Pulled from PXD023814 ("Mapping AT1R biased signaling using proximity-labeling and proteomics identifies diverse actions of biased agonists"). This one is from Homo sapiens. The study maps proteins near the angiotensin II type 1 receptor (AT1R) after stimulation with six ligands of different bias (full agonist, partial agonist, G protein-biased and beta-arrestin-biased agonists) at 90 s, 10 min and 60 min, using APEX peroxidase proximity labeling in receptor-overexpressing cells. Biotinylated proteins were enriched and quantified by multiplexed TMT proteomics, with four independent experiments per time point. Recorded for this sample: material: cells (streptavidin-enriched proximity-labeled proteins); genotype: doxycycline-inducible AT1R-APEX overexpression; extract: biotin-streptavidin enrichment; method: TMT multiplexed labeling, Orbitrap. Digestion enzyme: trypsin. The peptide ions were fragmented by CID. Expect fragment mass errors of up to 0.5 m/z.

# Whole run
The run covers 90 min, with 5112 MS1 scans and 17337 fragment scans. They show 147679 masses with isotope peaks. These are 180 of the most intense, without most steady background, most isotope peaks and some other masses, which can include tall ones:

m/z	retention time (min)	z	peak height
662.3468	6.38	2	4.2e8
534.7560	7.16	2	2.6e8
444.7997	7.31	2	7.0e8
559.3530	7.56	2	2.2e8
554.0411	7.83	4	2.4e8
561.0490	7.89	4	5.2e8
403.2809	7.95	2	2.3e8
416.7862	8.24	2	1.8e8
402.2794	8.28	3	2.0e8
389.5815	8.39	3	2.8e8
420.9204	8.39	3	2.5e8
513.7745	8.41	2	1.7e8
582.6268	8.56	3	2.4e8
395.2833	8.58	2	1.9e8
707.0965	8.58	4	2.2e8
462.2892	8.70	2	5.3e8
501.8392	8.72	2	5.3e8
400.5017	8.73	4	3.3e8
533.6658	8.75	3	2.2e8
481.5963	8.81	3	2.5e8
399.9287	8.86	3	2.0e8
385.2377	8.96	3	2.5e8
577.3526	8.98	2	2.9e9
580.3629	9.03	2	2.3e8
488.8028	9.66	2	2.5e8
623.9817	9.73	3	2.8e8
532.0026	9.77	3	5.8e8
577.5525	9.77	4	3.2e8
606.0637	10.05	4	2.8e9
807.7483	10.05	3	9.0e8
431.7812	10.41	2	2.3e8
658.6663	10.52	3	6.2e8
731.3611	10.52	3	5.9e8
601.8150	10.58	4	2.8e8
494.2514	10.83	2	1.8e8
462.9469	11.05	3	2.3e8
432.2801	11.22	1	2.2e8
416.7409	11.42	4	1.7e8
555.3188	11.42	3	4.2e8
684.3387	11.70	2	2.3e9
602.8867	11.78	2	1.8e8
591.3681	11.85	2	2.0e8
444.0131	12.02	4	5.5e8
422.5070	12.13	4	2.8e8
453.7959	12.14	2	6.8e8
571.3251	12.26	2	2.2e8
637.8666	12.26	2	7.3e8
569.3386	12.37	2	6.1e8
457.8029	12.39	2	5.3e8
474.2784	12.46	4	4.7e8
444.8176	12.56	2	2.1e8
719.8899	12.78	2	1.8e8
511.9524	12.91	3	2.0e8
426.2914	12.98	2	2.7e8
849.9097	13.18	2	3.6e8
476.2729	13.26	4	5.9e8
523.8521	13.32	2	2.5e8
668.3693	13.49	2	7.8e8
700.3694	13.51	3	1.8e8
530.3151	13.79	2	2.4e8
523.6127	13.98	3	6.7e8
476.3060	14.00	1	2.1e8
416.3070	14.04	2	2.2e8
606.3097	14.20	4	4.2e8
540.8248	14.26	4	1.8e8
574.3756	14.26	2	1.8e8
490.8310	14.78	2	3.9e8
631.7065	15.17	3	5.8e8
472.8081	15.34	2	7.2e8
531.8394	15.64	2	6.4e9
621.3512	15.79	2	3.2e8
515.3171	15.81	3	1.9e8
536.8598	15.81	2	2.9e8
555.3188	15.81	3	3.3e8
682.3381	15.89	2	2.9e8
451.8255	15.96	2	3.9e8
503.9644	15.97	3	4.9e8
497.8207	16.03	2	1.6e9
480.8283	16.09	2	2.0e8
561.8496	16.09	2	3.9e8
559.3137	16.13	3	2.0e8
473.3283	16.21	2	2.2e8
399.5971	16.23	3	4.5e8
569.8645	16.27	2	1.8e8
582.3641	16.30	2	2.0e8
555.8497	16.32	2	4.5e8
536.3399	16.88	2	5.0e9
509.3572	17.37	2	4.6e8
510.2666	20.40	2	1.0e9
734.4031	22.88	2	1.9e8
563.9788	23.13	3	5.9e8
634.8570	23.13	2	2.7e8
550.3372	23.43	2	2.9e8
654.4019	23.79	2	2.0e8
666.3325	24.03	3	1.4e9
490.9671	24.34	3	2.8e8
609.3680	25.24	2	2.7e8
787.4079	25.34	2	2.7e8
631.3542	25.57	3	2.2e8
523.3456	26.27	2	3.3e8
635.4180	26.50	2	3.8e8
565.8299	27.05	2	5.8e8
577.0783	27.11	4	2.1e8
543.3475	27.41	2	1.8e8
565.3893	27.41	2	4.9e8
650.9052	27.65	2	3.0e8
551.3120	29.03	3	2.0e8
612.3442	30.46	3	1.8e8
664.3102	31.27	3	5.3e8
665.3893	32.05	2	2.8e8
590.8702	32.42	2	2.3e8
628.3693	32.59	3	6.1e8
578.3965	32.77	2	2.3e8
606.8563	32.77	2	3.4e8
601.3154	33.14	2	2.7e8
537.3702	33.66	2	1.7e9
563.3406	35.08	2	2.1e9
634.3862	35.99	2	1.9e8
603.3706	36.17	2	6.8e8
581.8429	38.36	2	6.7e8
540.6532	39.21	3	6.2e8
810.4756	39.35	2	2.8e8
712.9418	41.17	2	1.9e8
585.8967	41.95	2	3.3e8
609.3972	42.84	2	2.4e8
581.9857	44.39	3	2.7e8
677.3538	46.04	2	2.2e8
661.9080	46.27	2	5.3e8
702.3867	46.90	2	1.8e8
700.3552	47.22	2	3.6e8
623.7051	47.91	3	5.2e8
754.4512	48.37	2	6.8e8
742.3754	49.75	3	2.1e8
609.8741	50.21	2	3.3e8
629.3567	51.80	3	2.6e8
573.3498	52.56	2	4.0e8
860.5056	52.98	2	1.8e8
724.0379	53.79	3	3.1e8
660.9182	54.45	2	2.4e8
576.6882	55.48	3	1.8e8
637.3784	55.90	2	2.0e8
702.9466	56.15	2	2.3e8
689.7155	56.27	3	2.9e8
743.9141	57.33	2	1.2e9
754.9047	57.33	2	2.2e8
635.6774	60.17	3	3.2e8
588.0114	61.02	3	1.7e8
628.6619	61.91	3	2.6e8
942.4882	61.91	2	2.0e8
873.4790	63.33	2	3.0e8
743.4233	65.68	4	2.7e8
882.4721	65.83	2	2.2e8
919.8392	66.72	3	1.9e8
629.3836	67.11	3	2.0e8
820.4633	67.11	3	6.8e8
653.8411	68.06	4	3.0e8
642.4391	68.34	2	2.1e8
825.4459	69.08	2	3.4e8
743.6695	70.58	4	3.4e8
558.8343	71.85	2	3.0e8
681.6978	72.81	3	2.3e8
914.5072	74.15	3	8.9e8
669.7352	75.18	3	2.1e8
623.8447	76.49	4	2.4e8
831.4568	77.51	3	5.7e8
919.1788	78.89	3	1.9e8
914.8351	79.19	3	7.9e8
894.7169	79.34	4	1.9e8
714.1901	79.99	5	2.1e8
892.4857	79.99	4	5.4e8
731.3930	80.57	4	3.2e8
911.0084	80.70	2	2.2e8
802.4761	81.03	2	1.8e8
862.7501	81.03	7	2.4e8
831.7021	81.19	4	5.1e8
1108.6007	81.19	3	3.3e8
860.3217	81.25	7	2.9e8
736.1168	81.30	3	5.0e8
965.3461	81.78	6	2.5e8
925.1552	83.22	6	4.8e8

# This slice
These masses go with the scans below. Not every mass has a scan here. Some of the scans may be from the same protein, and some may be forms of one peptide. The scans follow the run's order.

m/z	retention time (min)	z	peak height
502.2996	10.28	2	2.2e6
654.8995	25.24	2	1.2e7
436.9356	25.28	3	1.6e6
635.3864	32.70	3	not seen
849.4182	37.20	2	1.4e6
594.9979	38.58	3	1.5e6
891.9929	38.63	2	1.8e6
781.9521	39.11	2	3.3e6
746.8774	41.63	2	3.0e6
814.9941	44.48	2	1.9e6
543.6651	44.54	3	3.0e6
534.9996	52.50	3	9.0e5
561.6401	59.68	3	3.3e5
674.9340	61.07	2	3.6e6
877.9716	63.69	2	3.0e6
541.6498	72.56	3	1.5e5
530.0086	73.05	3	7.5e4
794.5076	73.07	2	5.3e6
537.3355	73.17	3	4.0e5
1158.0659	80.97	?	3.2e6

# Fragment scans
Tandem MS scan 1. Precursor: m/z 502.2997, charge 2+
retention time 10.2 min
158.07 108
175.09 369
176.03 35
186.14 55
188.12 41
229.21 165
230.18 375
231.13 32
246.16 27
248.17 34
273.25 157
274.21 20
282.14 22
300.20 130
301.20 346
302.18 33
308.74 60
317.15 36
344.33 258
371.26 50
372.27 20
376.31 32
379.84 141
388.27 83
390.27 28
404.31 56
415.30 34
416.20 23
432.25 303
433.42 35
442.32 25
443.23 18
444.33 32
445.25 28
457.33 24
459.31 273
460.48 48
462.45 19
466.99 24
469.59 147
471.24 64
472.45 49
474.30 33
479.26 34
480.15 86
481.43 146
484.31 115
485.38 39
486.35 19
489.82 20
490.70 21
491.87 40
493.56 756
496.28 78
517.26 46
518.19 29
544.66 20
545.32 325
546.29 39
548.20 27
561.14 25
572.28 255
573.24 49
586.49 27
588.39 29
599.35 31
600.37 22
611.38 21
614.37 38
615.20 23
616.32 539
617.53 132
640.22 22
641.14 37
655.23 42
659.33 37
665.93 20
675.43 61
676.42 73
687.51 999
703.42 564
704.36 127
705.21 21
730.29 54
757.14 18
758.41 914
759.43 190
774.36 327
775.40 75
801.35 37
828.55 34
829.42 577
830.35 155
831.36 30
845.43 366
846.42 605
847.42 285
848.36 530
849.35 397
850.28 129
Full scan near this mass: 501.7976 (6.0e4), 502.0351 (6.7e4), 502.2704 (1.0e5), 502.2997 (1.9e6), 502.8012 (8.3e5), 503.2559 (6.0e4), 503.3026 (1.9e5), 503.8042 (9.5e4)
Suggested sequence: (+229.16)-AMIAAAAR (near certain, 99%)
From: Vang-like protein 1 (VANGL1, Q8TAA9)
Peaks accounted for:
ion	m/z
y1	175.09
y2	246.16
y3	317.15
y4	388.27
y5	459.31
y5^2+	230.18
y6	572.28
y7	703.42
b1	301.20
b2	432.25
b3	545.32
b4	616.32
b5	687.51
b6	758.41
b7	829.42
y1-NH3	158.07
y2-NH3	229.21
y3-NH3	300.20
a1	273.25
a2	404.31
a3	517.26
p-H2O^2+	493.56
b2 iso1	433.42
y5 iso1	460.48
b3 iso1	546.29
y6 iso1	573.24
y7 iso1	704.36
b6 iso1	759.43
b7 iso1	830.35

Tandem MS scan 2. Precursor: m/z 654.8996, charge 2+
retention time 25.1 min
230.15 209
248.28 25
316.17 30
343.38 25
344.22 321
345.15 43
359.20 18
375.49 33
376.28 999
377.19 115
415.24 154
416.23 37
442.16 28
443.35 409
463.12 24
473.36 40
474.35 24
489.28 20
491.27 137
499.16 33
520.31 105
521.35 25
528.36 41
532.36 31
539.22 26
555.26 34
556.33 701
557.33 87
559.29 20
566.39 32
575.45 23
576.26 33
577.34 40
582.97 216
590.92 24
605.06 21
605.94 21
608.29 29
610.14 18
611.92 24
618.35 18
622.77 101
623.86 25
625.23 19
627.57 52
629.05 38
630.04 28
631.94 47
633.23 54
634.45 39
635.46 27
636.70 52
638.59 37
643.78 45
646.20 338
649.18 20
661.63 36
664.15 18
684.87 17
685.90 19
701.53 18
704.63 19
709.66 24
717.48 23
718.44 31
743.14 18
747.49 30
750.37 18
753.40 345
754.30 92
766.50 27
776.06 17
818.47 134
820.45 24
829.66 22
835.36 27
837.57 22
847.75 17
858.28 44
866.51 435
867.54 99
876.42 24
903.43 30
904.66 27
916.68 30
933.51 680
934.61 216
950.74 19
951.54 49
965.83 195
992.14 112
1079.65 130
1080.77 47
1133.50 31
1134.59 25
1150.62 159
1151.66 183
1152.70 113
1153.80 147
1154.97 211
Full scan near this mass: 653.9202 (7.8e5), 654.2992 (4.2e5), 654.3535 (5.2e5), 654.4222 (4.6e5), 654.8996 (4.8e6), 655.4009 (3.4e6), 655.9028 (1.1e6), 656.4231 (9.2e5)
Suggested sequence: (+229.16)-NVLVYDK(+229.16) (very likely, 90%)
From: Tyrosine-protein kinase transmembrane receptor ROR2 (ROR2, Q01974)
Peaks accounted for:
ion	m/z
y1	376.28
y2	491.27
y4	753.40
y5	866.51
b1	344.22
b2	443.35
b3	556.33
b5	818.47
b6	933.51
y2-H2O	473.36
a1	316.17
a2	415.24
a3	528.36
p-H2O^2+	646.20
y1 iso1	377.19
b3 iso1	557.33
y4 iso1	754.30
y5 iso1	867.54
b6 iso1	934.61

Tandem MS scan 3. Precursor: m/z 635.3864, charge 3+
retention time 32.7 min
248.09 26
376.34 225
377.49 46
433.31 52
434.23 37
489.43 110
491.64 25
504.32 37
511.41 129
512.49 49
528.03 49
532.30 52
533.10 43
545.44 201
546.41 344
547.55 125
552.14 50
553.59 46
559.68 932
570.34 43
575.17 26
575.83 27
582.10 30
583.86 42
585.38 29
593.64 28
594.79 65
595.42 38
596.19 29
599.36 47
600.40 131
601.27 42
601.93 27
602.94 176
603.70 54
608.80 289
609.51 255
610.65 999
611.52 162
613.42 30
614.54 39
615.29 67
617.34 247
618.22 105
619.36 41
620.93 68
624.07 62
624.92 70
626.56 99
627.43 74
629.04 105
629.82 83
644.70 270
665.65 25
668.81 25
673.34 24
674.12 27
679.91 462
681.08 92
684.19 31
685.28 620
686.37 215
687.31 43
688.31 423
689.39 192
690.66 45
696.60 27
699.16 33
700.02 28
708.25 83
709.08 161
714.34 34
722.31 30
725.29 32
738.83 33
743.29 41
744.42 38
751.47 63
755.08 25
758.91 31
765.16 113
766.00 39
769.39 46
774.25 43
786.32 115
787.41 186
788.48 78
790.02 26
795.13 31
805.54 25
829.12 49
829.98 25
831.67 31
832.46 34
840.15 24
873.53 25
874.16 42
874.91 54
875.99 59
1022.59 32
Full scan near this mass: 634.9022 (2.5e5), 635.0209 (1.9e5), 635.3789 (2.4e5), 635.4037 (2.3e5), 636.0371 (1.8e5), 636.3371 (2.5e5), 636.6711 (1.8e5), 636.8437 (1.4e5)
Suggested sequence: (+229.16)-QIVDTPPHVAAGLK(+229.16) (near certain, 99%)
From: Splicing factor 45 (RBM17, Q96I25)
Peaks accounted for:
ion	m/z
y1	376.34
y2	489.43
y3	546.41
y4	617.34
y5	688.31
y6	787.41
y8^2+	511.41
y10^2+	610.65
b3	570.34
b4	685.28
b5	786.32
b9^2+	608.80
b10^2+	644.70
b11^2+	679.91
y9^2+ or b8^2+	559.68
b12^2+ or y12-H2O^2+	708.25
b13^2+ or y13-H2O^2+	765.16
y1 iso1	377.49
y3 iso1	547.55
y4 iso1	618.22
b4 iso1	686.37
y5 iso1	689.39
y6 iso1	788.48

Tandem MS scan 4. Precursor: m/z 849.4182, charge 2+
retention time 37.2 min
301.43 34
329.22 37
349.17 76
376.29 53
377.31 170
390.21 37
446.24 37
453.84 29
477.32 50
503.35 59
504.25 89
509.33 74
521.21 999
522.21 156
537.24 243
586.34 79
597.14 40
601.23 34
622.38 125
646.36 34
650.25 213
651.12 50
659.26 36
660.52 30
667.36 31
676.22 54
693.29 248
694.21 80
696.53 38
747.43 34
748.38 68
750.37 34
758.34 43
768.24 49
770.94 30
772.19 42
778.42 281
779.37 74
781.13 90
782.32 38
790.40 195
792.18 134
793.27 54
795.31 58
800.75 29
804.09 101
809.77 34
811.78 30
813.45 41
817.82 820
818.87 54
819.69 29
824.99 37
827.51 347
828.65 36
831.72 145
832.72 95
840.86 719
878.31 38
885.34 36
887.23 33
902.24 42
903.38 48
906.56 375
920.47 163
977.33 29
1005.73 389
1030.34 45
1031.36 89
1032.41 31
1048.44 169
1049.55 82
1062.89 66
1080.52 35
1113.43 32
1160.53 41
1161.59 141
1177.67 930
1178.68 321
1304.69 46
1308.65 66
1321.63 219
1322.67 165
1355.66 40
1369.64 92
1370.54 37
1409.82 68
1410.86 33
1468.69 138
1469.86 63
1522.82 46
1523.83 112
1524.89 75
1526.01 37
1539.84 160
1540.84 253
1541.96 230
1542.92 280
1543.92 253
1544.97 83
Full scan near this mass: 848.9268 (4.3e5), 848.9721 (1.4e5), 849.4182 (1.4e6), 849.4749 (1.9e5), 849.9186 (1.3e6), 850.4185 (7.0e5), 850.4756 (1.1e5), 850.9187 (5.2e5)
Suggested sequence: (+229.16)-FC(+57.02)IQQVGDMTNR (near certain, 99%)
From: Receptor-type tyrosine-protein phosphatase alpha (PTPRA, P18433)
Peaks accounted for:
ion	m/z
y3	390.21
y4	521.21
y6	693.29
y7	792.18
y8	920.47
y9	1048.44
y10	1161.59
y11	1321.63
b1	377.31
b2	537.24
b3	650.25
b4	778.42
b5	906.56
b6	1005.73
b8	1177.67
b9	1308.65
b10	1409.82
b11	1523.83
y4-H2O	503.35
y4-NH3	504.25
y6-NH3	676.22
y8-NH3	903.38
y11-NH3	1304.69
b8-NH3	1160.53
a1	349.17
a2	509.33
a3	622.38
a4	750.37
p-H2O^2+	840.86
y4 iso1	522.21
b3 iso1	651.12
y6 iso1	694.21
b4 iso1	779.37
y7 iso1	793.27
y9 iso1	1049.55
b8 iso1	1178.68
y11 iso1	1322.67
b10 iso1	1410.86
b11 iso1	1524.89

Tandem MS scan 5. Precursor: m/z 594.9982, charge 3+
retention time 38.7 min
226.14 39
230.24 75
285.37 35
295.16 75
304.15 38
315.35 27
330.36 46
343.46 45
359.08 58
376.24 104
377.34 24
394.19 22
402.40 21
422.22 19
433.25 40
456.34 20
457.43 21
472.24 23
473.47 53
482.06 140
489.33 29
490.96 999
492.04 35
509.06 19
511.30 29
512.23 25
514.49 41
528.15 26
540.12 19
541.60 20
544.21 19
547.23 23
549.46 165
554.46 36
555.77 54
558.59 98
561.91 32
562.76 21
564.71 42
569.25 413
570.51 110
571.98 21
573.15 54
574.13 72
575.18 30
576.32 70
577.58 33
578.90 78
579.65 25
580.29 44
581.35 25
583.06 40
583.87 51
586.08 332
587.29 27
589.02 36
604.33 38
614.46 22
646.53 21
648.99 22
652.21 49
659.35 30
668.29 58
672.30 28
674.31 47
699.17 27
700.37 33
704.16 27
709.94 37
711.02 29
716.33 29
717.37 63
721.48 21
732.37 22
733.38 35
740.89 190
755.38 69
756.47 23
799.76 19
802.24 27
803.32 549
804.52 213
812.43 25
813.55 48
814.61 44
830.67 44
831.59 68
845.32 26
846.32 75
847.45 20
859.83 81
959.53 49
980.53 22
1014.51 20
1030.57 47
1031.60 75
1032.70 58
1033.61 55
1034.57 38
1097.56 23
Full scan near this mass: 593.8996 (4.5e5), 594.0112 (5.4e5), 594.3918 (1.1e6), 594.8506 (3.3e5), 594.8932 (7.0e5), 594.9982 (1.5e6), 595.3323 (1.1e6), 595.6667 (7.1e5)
Suggested sequence: (+229.16)-TEDVEPQSVPLLAR (near certain, 99%)
From: Receptor-type tyrosine-protein phosphatase alpha (PTPRA, P18433)
Peaks accounted for:
ion	m/z
y3	359.08
y4	472.24
y5	569.25
y6	668.29
y7	755.38
y9	980.53
y9^2+	490.96
b4	674.31
b5	803.32
b8^2+	558.59
b8-H2O^2+	549.46
a3	547.23
y9-H2O^2+ or y9-NH3^2+	482.06
y7 iso1	756.47

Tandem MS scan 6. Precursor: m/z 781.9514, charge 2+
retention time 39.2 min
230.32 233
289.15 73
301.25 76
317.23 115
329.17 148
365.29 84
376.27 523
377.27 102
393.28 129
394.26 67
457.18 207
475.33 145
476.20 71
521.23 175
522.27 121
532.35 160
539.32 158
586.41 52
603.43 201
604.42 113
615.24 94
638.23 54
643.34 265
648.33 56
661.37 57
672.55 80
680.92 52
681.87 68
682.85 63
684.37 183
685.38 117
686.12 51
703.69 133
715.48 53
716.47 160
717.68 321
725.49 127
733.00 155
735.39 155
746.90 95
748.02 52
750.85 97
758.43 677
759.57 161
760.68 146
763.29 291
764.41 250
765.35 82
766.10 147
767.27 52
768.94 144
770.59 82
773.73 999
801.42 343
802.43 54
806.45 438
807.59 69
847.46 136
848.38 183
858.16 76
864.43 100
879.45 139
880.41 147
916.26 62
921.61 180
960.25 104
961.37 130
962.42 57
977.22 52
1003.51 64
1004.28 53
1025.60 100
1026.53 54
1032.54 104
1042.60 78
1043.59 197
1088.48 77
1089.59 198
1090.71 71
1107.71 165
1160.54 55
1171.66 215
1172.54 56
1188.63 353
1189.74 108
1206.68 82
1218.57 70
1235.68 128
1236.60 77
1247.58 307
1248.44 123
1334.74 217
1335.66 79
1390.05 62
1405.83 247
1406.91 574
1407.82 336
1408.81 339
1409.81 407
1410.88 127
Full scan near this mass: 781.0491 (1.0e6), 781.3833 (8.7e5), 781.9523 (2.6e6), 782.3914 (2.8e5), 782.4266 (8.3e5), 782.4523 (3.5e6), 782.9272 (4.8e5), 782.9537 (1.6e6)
Suggested sequence: (+229.16)-YQYYLQVK(+229.16) (near certain, 99%)
From: Tyrosine-protein phosphatase non-receptor type 14 (PTPN14, Q15678)
Peaks accounted for:
ion	m/z
y1	376.27
y2	475.33
y3	603.43
y4	716.47
y5	879.45
y6	1042.60
b1	393.28
b2	521.23
b3	684.37
b4	847.46
b6	1088.48
y3-NH3	586.41
y6-NH3	1025.60
a1	365.29
y1 iso1	377.27
y6-NH3 iso1	1026.53

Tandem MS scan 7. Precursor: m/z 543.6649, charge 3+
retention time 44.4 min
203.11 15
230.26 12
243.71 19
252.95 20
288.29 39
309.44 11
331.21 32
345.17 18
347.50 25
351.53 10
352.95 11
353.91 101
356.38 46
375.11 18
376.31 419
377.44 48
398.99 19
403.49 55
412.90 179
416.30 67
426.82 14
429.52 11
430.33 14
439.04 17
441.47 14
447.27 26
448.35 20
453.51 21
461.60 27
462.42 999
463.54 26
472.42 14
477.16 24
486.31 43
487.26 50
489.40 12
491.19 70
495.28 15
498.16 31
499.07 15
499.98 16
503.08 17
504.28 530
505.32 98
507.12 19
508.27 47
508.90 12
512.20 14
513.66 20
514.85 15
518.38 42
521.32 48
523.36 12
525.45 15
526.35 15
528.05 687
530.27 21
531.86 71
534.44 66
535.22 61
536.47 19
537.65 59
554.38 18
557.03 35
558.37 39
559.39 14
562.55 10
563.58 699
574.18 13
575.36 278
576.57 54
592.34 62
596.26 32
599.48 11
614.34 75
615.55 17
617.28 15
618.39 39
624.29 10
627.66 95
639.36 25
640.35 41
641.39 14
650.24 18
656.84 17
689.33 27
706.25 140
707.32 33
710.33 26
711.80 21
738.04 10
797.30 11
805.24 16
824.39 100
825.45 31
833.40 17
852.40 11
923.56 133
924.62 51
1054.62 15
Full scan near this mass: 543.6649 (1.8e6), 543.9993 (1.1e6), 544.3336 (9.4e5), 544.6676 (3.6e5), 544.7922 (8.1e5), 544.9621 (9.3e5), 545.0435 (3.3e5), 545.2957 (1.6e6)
Suggested sequence: (+229.16)-SVPTPLVMAQK(+229.16) (near certain, 99%)
From: Proline and serine-rich protein 2 (PROSER2, Q86WR7)
Peaks accounted for:
ion	m/z
y1	376.31
y2	504.28
y3	575.36
y4	706.25
y4^2+	353.91
y7^2+	508.27
b2	416.30
b4	614.34
b5^2+	356.38
b6	824.39
b6^2+	412.90
b7	923.56
b7^2+	462.42
b8^2+	528.05
b9^2+	563.58
b10^2+	627.66
y2-H2O	486.31
y2-NH3	487.26
y4-NH3	689.33
y1 iso1	377.44
y2 iso1	505.32
y4 iso1	707.32
b6 iso1	825.45
b7 iso1	924.62

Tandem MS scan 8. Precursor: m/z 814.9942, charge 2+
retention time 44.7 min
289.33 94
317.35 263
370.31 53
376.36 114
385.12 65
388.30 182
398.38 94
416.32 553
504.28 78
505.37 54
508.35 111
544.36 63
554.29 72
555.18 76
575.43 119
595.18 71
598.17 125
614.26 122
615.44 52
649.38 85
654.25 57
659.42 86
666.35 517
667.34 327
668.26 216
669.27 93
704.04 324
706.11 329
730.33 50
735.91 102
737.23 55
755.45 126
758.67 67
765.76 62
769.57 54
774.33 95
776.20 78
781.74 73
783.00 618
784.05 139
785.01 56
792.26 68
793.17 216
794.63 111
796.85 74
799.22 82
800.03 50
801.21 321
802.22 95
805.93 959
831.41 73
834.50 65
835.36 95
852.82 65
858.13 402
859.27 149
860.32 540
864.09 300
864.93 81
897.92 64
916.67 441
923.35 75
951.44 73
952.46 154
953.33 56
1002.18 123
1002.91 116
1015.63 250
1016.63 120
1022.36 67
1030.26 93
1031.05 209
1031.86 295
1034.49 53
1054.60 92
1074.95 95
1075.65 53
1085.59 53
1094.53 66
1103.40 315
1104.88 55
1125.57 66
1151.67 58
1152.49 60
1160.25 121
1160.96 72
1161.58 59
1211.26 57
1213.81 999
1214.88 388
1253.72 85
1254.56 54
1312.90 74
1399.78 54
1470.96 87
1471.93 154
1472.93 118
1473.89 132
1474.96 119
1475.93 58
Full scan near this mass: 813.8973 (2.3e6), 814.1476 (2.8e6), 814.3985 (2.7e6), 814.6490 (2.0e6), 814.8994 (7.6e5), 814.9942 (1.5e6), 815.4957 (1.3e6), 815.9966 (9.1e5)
The same neutral mass as scan 7, in a different charge state and at about the same time. The peaks in common include scan 7's b2, b4, y1, y2, y3 and y7^2+.
Suggested sequence: (+229.16)-SVPTPLVMAQK(+229.16) (near certain, 99%)
From: Proline and serine-rich protein 2 (PROSER2, Q86WR7)
Peaks accounted for:
ion	m/z
y1	376.36
y2	504.28
y3	575.43
y7	1015.63
y7^2+	508.35
y9	1213.81
y10	1312.90
b1	317.35
b2	416.32
b4	614.26
b8	1054.60
b9	1125.57
b10	1253.72
b2-H2O	398.38
a1	289.33
a2	388.30
p-H2O^2+	805.93
b4 iso1	615.44
y7 iso1	1016.63
y9 iso1	1214.88
b10 iso1	1254.56

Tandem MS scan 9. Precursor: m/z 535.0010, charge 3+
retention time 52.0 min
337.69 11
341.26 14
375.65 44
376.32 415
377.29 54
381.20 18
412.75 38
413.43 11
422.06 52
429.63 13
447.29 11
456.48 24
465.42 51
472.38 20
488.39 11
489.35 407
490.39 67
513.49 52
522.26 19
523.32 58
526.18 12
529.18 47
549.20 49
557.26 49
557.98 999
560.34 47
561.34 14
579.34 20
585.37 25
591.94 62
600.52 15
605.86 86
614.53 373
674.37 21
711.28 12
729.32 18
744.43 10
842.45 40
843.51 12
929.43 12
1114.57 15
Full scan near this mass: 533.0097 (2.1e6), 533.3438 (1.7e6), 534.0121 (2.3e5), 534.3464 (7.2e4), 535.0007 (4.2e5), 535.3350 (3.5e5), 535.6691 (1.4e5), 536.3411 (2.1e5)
Suggested sequence: (+229.16)-EIIGSLSNAIK(+229.16) (near certain, 99%)
From: F-BAR domain only protein 2 (FCHO2, Q0JRZ9)
Peaks accounted for:
ion	m/z
y1	376.32
y2	489.35
y3	560.34
y4	674.37
b3	585.37
b6	842.45
b6^2+	422.06
b7^2+	465.42
b9^2+	557.98
b10^2+	614.53
b6-H2O^2+	412.75
b7-H2O^2+	456.48
b8-H2O^2+	513.49
b10-H2O^2+ or b10-NH3^2+	605.86
p-H2O^3+	529.18
y1 iso1	377.29
y2 iso1	490.39
y3 iso1	561.34
b6 iso1	843.51

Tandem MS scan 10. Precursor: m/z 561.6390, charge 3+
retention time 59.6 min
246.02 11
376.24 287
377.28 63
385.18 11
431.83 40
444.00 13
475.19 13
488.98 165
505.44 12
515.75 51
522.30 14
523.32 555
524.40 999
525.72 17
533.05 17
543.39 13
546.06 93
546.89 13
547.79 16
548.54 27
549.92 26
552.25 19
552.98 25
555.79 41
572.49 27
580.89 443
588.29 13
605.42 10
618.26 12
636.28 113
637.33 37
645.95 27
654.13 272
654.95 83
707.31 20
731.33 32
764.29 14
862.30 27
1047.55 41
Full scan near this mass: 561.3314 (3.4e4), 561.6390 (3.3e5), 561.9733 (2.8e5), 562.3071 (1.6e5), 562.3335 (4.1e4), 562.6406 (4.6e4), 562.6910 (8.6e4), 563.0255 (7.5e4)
Suggested sequence: (+229.16)-MSPDAMNALFK(+229.16) (near certain, 99%)
From: Heat shock 70 kDa protein 12A (HSPA12A, O43301)
Peaks accounted for:
ion	m/z
y1	376.24
y2	523.32
y3	636.28
y4	707.31
b5	731.33
b6	862.30
b6^2+	431.83
b7^2+	488.98
b8	1047.55
b8^2+	524.40
b9^2+	580.89
b10^2+	654.13
p-H2O^3+	555.79
y1 iso1	377.28
y3 iso1	637.33

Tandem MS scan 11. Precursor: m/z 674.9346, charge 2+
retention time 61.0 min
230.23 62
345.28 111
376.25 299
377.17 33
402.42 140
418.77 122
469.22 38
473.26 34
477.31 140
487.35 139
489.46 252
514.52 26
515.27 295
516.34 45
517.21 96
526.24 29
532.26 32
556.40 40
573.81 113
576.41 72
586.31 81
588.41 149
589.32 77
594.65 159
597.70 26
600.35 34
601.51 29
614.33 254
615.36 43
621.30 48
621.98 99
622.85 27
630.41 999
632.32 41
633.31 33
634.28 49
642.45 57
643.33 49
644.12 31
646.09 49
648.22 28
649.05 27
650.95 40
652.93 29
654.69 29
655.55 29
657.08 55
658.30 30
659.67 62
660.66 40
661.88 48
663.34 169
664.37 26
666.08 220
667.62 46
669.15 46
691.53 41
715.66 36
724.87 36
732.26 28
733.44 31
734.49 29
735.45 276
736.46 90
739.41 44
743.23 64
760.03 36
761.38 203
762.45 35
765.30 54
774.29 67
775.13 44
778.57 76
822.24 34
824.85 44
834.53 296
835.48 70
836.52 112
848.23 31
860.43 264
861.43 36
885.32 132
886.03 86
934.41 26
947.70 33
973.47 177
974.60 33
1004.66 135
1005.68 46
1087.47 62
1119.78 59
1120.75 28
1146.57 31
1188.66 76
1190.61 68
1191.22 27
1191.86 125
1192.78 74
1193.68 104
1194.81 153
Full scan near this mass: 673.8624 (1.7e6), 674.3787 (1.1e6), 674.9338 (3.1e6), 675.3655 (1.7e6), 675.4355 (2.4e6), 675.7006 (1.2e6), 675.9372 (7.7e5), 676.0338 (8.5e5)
Suggested sequence: (+229.16)-DGIVFVLK(+229.16) (near certain, 99%)
From: Vang-like protein 1 (VANGL1, Q8TAA9)
Peaks accounted for:
ion	m/z
y1	376.25
y2	489.46
y3	588.41
y4	735.45
y5	834.53
y6	947.70
y7	1004.66
b1	345.28
b3	515.27
b4	614.33
b5	761.38
b6	860.43
b7	973.47
a3	487.35
a4	586.31
a5	733.44
p-H2O^2+	666.08
y1 iso1	377.17
b3 iso1	516.34
y3 iso1	589.32
b4 iso1	615.36
y4 iso1	736.46
b5 iso1	762.45
y5 iso1	835.48
b6 iso1	861.43
b7 iso1	974.60
y7 iso1	1005.68

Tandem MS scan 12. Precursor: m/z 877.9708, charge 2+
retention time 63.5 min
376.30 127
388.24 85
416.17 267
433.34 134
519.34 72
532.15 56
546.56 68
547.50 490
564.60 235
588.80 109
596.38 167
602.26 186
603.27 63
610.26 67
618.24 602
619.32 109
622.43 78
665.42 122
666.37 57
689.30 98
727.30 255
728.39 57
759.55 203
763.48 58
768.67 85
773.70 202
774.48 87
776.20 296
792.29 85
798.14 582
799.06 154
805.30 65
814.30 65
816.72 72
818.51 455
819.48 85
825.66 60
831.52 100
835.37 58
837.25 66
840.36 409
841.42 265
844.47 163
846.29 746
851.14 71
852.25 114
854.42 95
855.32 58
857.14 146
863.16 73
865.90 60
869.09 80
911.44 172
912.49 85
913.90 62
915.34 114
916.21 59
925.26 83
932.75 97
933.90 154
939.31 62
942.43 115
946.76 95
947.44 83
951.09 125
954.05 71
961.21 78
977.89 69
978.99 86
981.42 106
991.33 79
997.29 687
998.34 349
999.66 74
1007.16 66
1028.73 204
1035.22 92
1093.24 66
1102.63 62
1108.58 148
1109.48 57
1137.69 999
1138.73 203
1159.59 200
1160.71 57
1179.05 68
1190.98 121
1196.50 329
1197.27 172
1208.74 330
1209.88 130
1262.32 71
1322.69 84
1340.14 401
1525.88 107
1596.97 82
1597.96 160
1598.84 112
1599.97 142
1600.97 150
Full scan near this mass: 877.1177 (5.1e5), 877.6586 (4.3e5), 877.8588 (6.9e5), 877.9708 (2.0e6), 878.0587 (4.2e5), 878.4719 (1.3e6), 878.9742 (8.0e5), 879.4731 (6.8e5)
Suggested sequence: (+229.16)-WMAPEAIMYGK(+229.16) (near certain, 99%)
From: Tyrosine-protein kinase transmembrane receptor ROR2 (ROR2, Q01974)
Peaks accounted for:
ion	m/z
y1	376.30
y2	433.34
y3	596.38
y4	727.30
y5	840.36
y6	911.44
y8	1137.69
y9	1208.74
b1	416.17
b2	547.50
b3	618.24
b5	844.47
b6	915.34
b7	1028.73
b8	1159.59
b9	1322.69
a1	388.24
a2	519.34
p-H2O^2+	869.09
b3 iso1	619.32
y4 iso1	728.39
y5 iso1	841.42
y6 iso1	912.49
b6 iso1	916.21
y8 iso1	1138.73
b8 iso1	1160.71
y9 iso1	1209.88

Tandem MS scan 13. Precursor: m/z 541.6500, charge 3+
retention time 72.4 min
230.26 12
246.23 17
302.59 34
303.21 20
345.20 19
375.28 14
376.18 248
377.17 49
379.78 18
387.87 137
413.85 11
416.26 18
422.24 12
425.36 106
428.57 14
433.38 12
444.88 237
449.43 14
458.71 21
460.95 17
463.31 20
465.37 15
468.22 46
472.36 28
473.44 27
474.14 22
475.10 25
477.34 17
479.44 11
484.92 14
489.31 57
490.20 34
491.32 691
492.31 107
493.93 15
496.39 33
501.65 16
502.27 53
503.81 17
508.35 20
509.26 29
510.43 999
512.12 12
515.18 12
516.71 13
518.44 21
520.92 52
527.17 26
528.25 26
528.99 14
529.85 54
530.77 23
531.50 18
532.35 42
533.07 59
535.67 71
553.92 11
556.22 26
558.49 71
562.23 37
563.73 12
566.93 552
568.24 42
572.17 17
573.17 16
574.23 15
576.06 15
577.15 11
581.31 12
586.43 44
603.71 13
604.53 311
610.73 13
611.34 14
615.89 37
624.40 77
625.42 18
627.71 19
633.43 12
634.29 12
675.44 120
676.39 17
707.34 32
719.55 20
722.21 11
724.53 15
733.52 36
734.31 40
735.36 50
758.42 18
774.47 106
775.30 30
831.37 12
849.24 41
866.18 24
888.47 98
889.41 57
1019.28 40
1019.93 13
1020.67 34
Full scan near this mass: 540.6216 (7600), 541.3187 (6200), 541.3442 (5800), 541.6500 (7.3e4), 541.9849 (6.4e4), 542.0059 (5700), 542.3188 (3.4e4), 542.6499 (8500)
Suggested sequence: (+229.16)-FGQIVNMLDK(+229.16) (near certain, 99%)
From: Ephrin type-A receptor 4 (EPHA4, P54764)
Peaks accounted for:
ion	m/z
y1	376.18
y2	491.32
y3	604.53
y4	735.36
y5^2+	425.36
b3	562.23
b4	675.44
b5	774.47
b5^2+	387.87
b6	888.47
b6^2+	444.88
b7^2+	510.43
b8^2+	566.93
y2 iso1	492.31
b4 iso1	676.39
b5 iso1	775.30
b6 iso1	889.41

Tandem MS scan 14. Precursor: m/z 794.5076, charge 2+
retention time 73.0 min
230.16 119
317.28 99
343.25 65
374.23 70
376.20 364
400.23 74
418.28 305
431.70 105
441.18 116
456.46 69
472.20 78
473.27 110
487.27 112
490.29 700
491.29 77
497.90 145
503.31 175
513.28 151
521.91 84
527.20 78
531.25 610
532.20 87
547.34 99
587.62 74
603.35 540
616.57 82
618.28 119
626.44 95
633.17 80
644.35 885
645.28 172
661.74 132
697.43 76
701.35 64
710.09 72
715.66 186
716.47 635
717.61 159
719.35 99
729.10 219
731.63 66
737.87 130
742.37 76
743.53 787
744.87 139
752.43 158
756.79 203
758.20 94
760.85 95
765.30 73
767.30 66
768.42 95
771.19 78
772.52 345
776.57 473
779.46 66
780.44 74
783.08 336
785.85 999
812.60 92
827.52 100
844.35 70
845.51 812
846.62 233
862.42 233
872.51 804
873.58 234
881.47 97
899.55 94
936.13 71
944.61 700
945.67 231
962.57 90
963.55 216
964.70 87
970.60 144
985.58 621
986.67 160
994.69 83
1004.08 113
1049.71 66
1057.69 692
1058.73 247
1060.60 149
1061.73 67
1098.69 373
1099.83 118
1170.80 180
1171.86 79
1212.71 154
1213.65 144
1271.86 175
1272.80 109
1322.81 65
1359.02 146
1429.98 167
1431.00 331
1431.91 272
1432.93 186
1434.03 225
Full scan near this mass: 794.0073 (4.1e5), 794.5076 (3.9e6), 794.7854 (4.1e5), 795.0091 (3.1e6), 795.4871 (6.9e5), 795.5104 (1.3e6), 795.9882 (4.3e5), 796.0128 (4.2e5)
Suggested sequence: (+229.16)-STILVELINK(+229.16) (near certain, 99%)
From: Tyrosine-protein phosphatase non-receptor type 14 (PTPN14, Q15678)
Peaks accounted for:
ion	m/z
y1	376.20
y2	490.29
y3	603.35
y4	716.47
y5	845.51
y6	944.61
y7	1057.69
y8	1170.80
y9	1271.86
b1	317.28
b2	418.28
b3	531.25
b4	644.35
b5	743.53
b6	872.51
b7	985.58
b8	1098.69
b9	1212.71
y2-H2O	472.20
y5-H2O	827.52
b2-H2O	400.23
b3-H2O	513.28
b4-H2O	626.44
a3	503.31
y2-NH3 or y6^2+	473.27
p-H2O^2+	785.85
y2 iso1	491.29
b3 iso1	532.20
b4 iso1	645.28
y4 iso1	717.61
y5 iso1	846.62
b6 iso1	873.58
y6 iso1	945.67
b7 iso1	986.67
y7 iso1	1058.73
b8 iso1	1099.83
y8 iso1	1171.86
b9 iso1	1213.65
y9 iso1	1272.80

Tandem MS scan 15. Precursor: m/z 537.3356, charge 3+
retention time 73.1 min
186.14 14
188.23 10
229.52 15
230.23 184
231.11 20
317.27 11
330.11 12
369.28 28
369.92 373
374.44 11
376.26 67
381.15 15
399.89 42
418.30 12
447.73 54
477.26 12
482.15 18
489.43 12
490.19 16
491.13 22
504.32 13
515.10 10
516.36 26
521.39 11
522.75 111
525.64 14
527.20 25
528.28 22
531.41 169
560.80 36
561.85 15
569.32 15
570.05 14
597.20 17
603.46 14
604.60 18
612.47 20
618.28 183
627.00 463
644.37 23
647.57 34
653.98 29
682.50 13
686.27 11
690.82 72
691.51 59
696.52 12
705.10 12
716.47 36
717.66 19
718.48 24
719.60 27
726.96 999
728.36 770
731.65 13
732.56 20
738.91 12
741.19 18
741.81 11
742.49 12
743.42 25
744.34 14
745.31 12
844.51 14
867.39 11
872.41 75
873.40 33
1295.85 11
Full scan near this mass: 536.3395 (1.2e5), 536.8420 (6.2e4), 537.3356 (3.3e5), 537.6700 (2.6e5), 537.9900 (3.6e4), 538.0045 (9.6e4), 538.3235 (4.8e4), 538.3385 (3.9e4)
Suggested sequence: no reliable match

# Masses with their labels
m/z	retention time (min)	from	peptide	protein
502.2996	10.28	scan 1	(+229.16)-AMIAAAAR	VANGL1
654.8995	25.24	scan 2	(+229.16)-NVLVYDK(+229.16)	ROR2
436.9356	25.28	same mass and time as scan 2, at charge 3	(+229.16)-NVLVYDK(+229.16)	ROR2
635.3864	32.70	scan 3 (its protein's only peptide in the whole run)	(+229.16)-QIVDTPPHVAAGLK(+229.16)	RBM17 (rests on one peptide)
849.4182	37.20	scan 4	(+229.16)-FC(+57.02)IQQVGDMTNR	PTPRA
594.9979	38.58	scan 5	(+229.16)-TEDVEPQSVPLLAR	PTPRA
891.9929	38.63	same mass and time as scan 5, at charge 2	(+229.16)-TEDVEPQSVPLLAR	PTPRA
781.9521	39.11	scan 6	(+229.16)-YQYYLQVK(+229.16)	PTPN14
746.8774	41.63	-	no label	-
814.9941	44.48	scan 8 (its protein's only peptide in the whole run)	(+229.16)-SVPTPLVMAQK(+229.16)	PROSER2 (rests on one peptide)
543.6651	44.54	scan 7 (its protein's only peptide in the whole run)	(+229.16)-SVPTPLVMAQK(+229.16)	PROSER2 (rests on one peptide)
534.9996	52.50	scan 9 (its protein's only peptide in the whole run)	(+229.16)-EIIGSLSNAIK(+229.16)	FCHO2 (rests on one peptide)
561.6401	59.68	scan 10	(+229.16)-MSPDAMNALFK(+229.16)	HSPA12A
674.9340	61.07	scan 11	(+229.16)-DGIVFVLK(+229.16)	VANGL1
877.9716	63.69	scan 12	(+229.16)-WMAPEAIMYGK(+229.16)	ROR2
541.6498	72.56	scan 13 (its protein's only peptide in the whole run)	(+229.16)-FGQIVNMLDK(+229.16)	EPHA4 (rests on one peptide)
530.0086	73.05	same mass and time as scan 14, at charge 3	(+229.16)-STILVELINK(+229.16)	PTPN14
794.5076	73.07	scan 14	(+229.16)-STILVELINK(+229.16)	PTPN14
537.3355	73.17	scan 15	no label	-
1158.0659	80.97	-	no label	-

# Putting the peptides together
- Scans 1 and 11: 2 peptides of Vang-like protein 1 (VANGL1, Q8TAA9). These scans cover residues 327-334 and 477-484 of its 524 residues.
- Scans 2 and 12: 2 peptides of Tyrosine-protein kinase transmembrane receptor ROR2 (ROR2, Q01974). These scans cover residues 620-626 and 658-668 of its 943 residues.
- Scans 4 and 5: 2 peptides of Receptor-type tyrosine-protein phosphatase alpha (PTPRA, P18433). These scans cover residues 197-210 and 383-394 of its 802 residues.
- Scans 6 and 14: 2 peptides of Tyrosine-protein phosphatase non-receptor type 14 (PTPN14, Q15678). These scans cover residues 116-123 and 265-274 of its 1187 residues.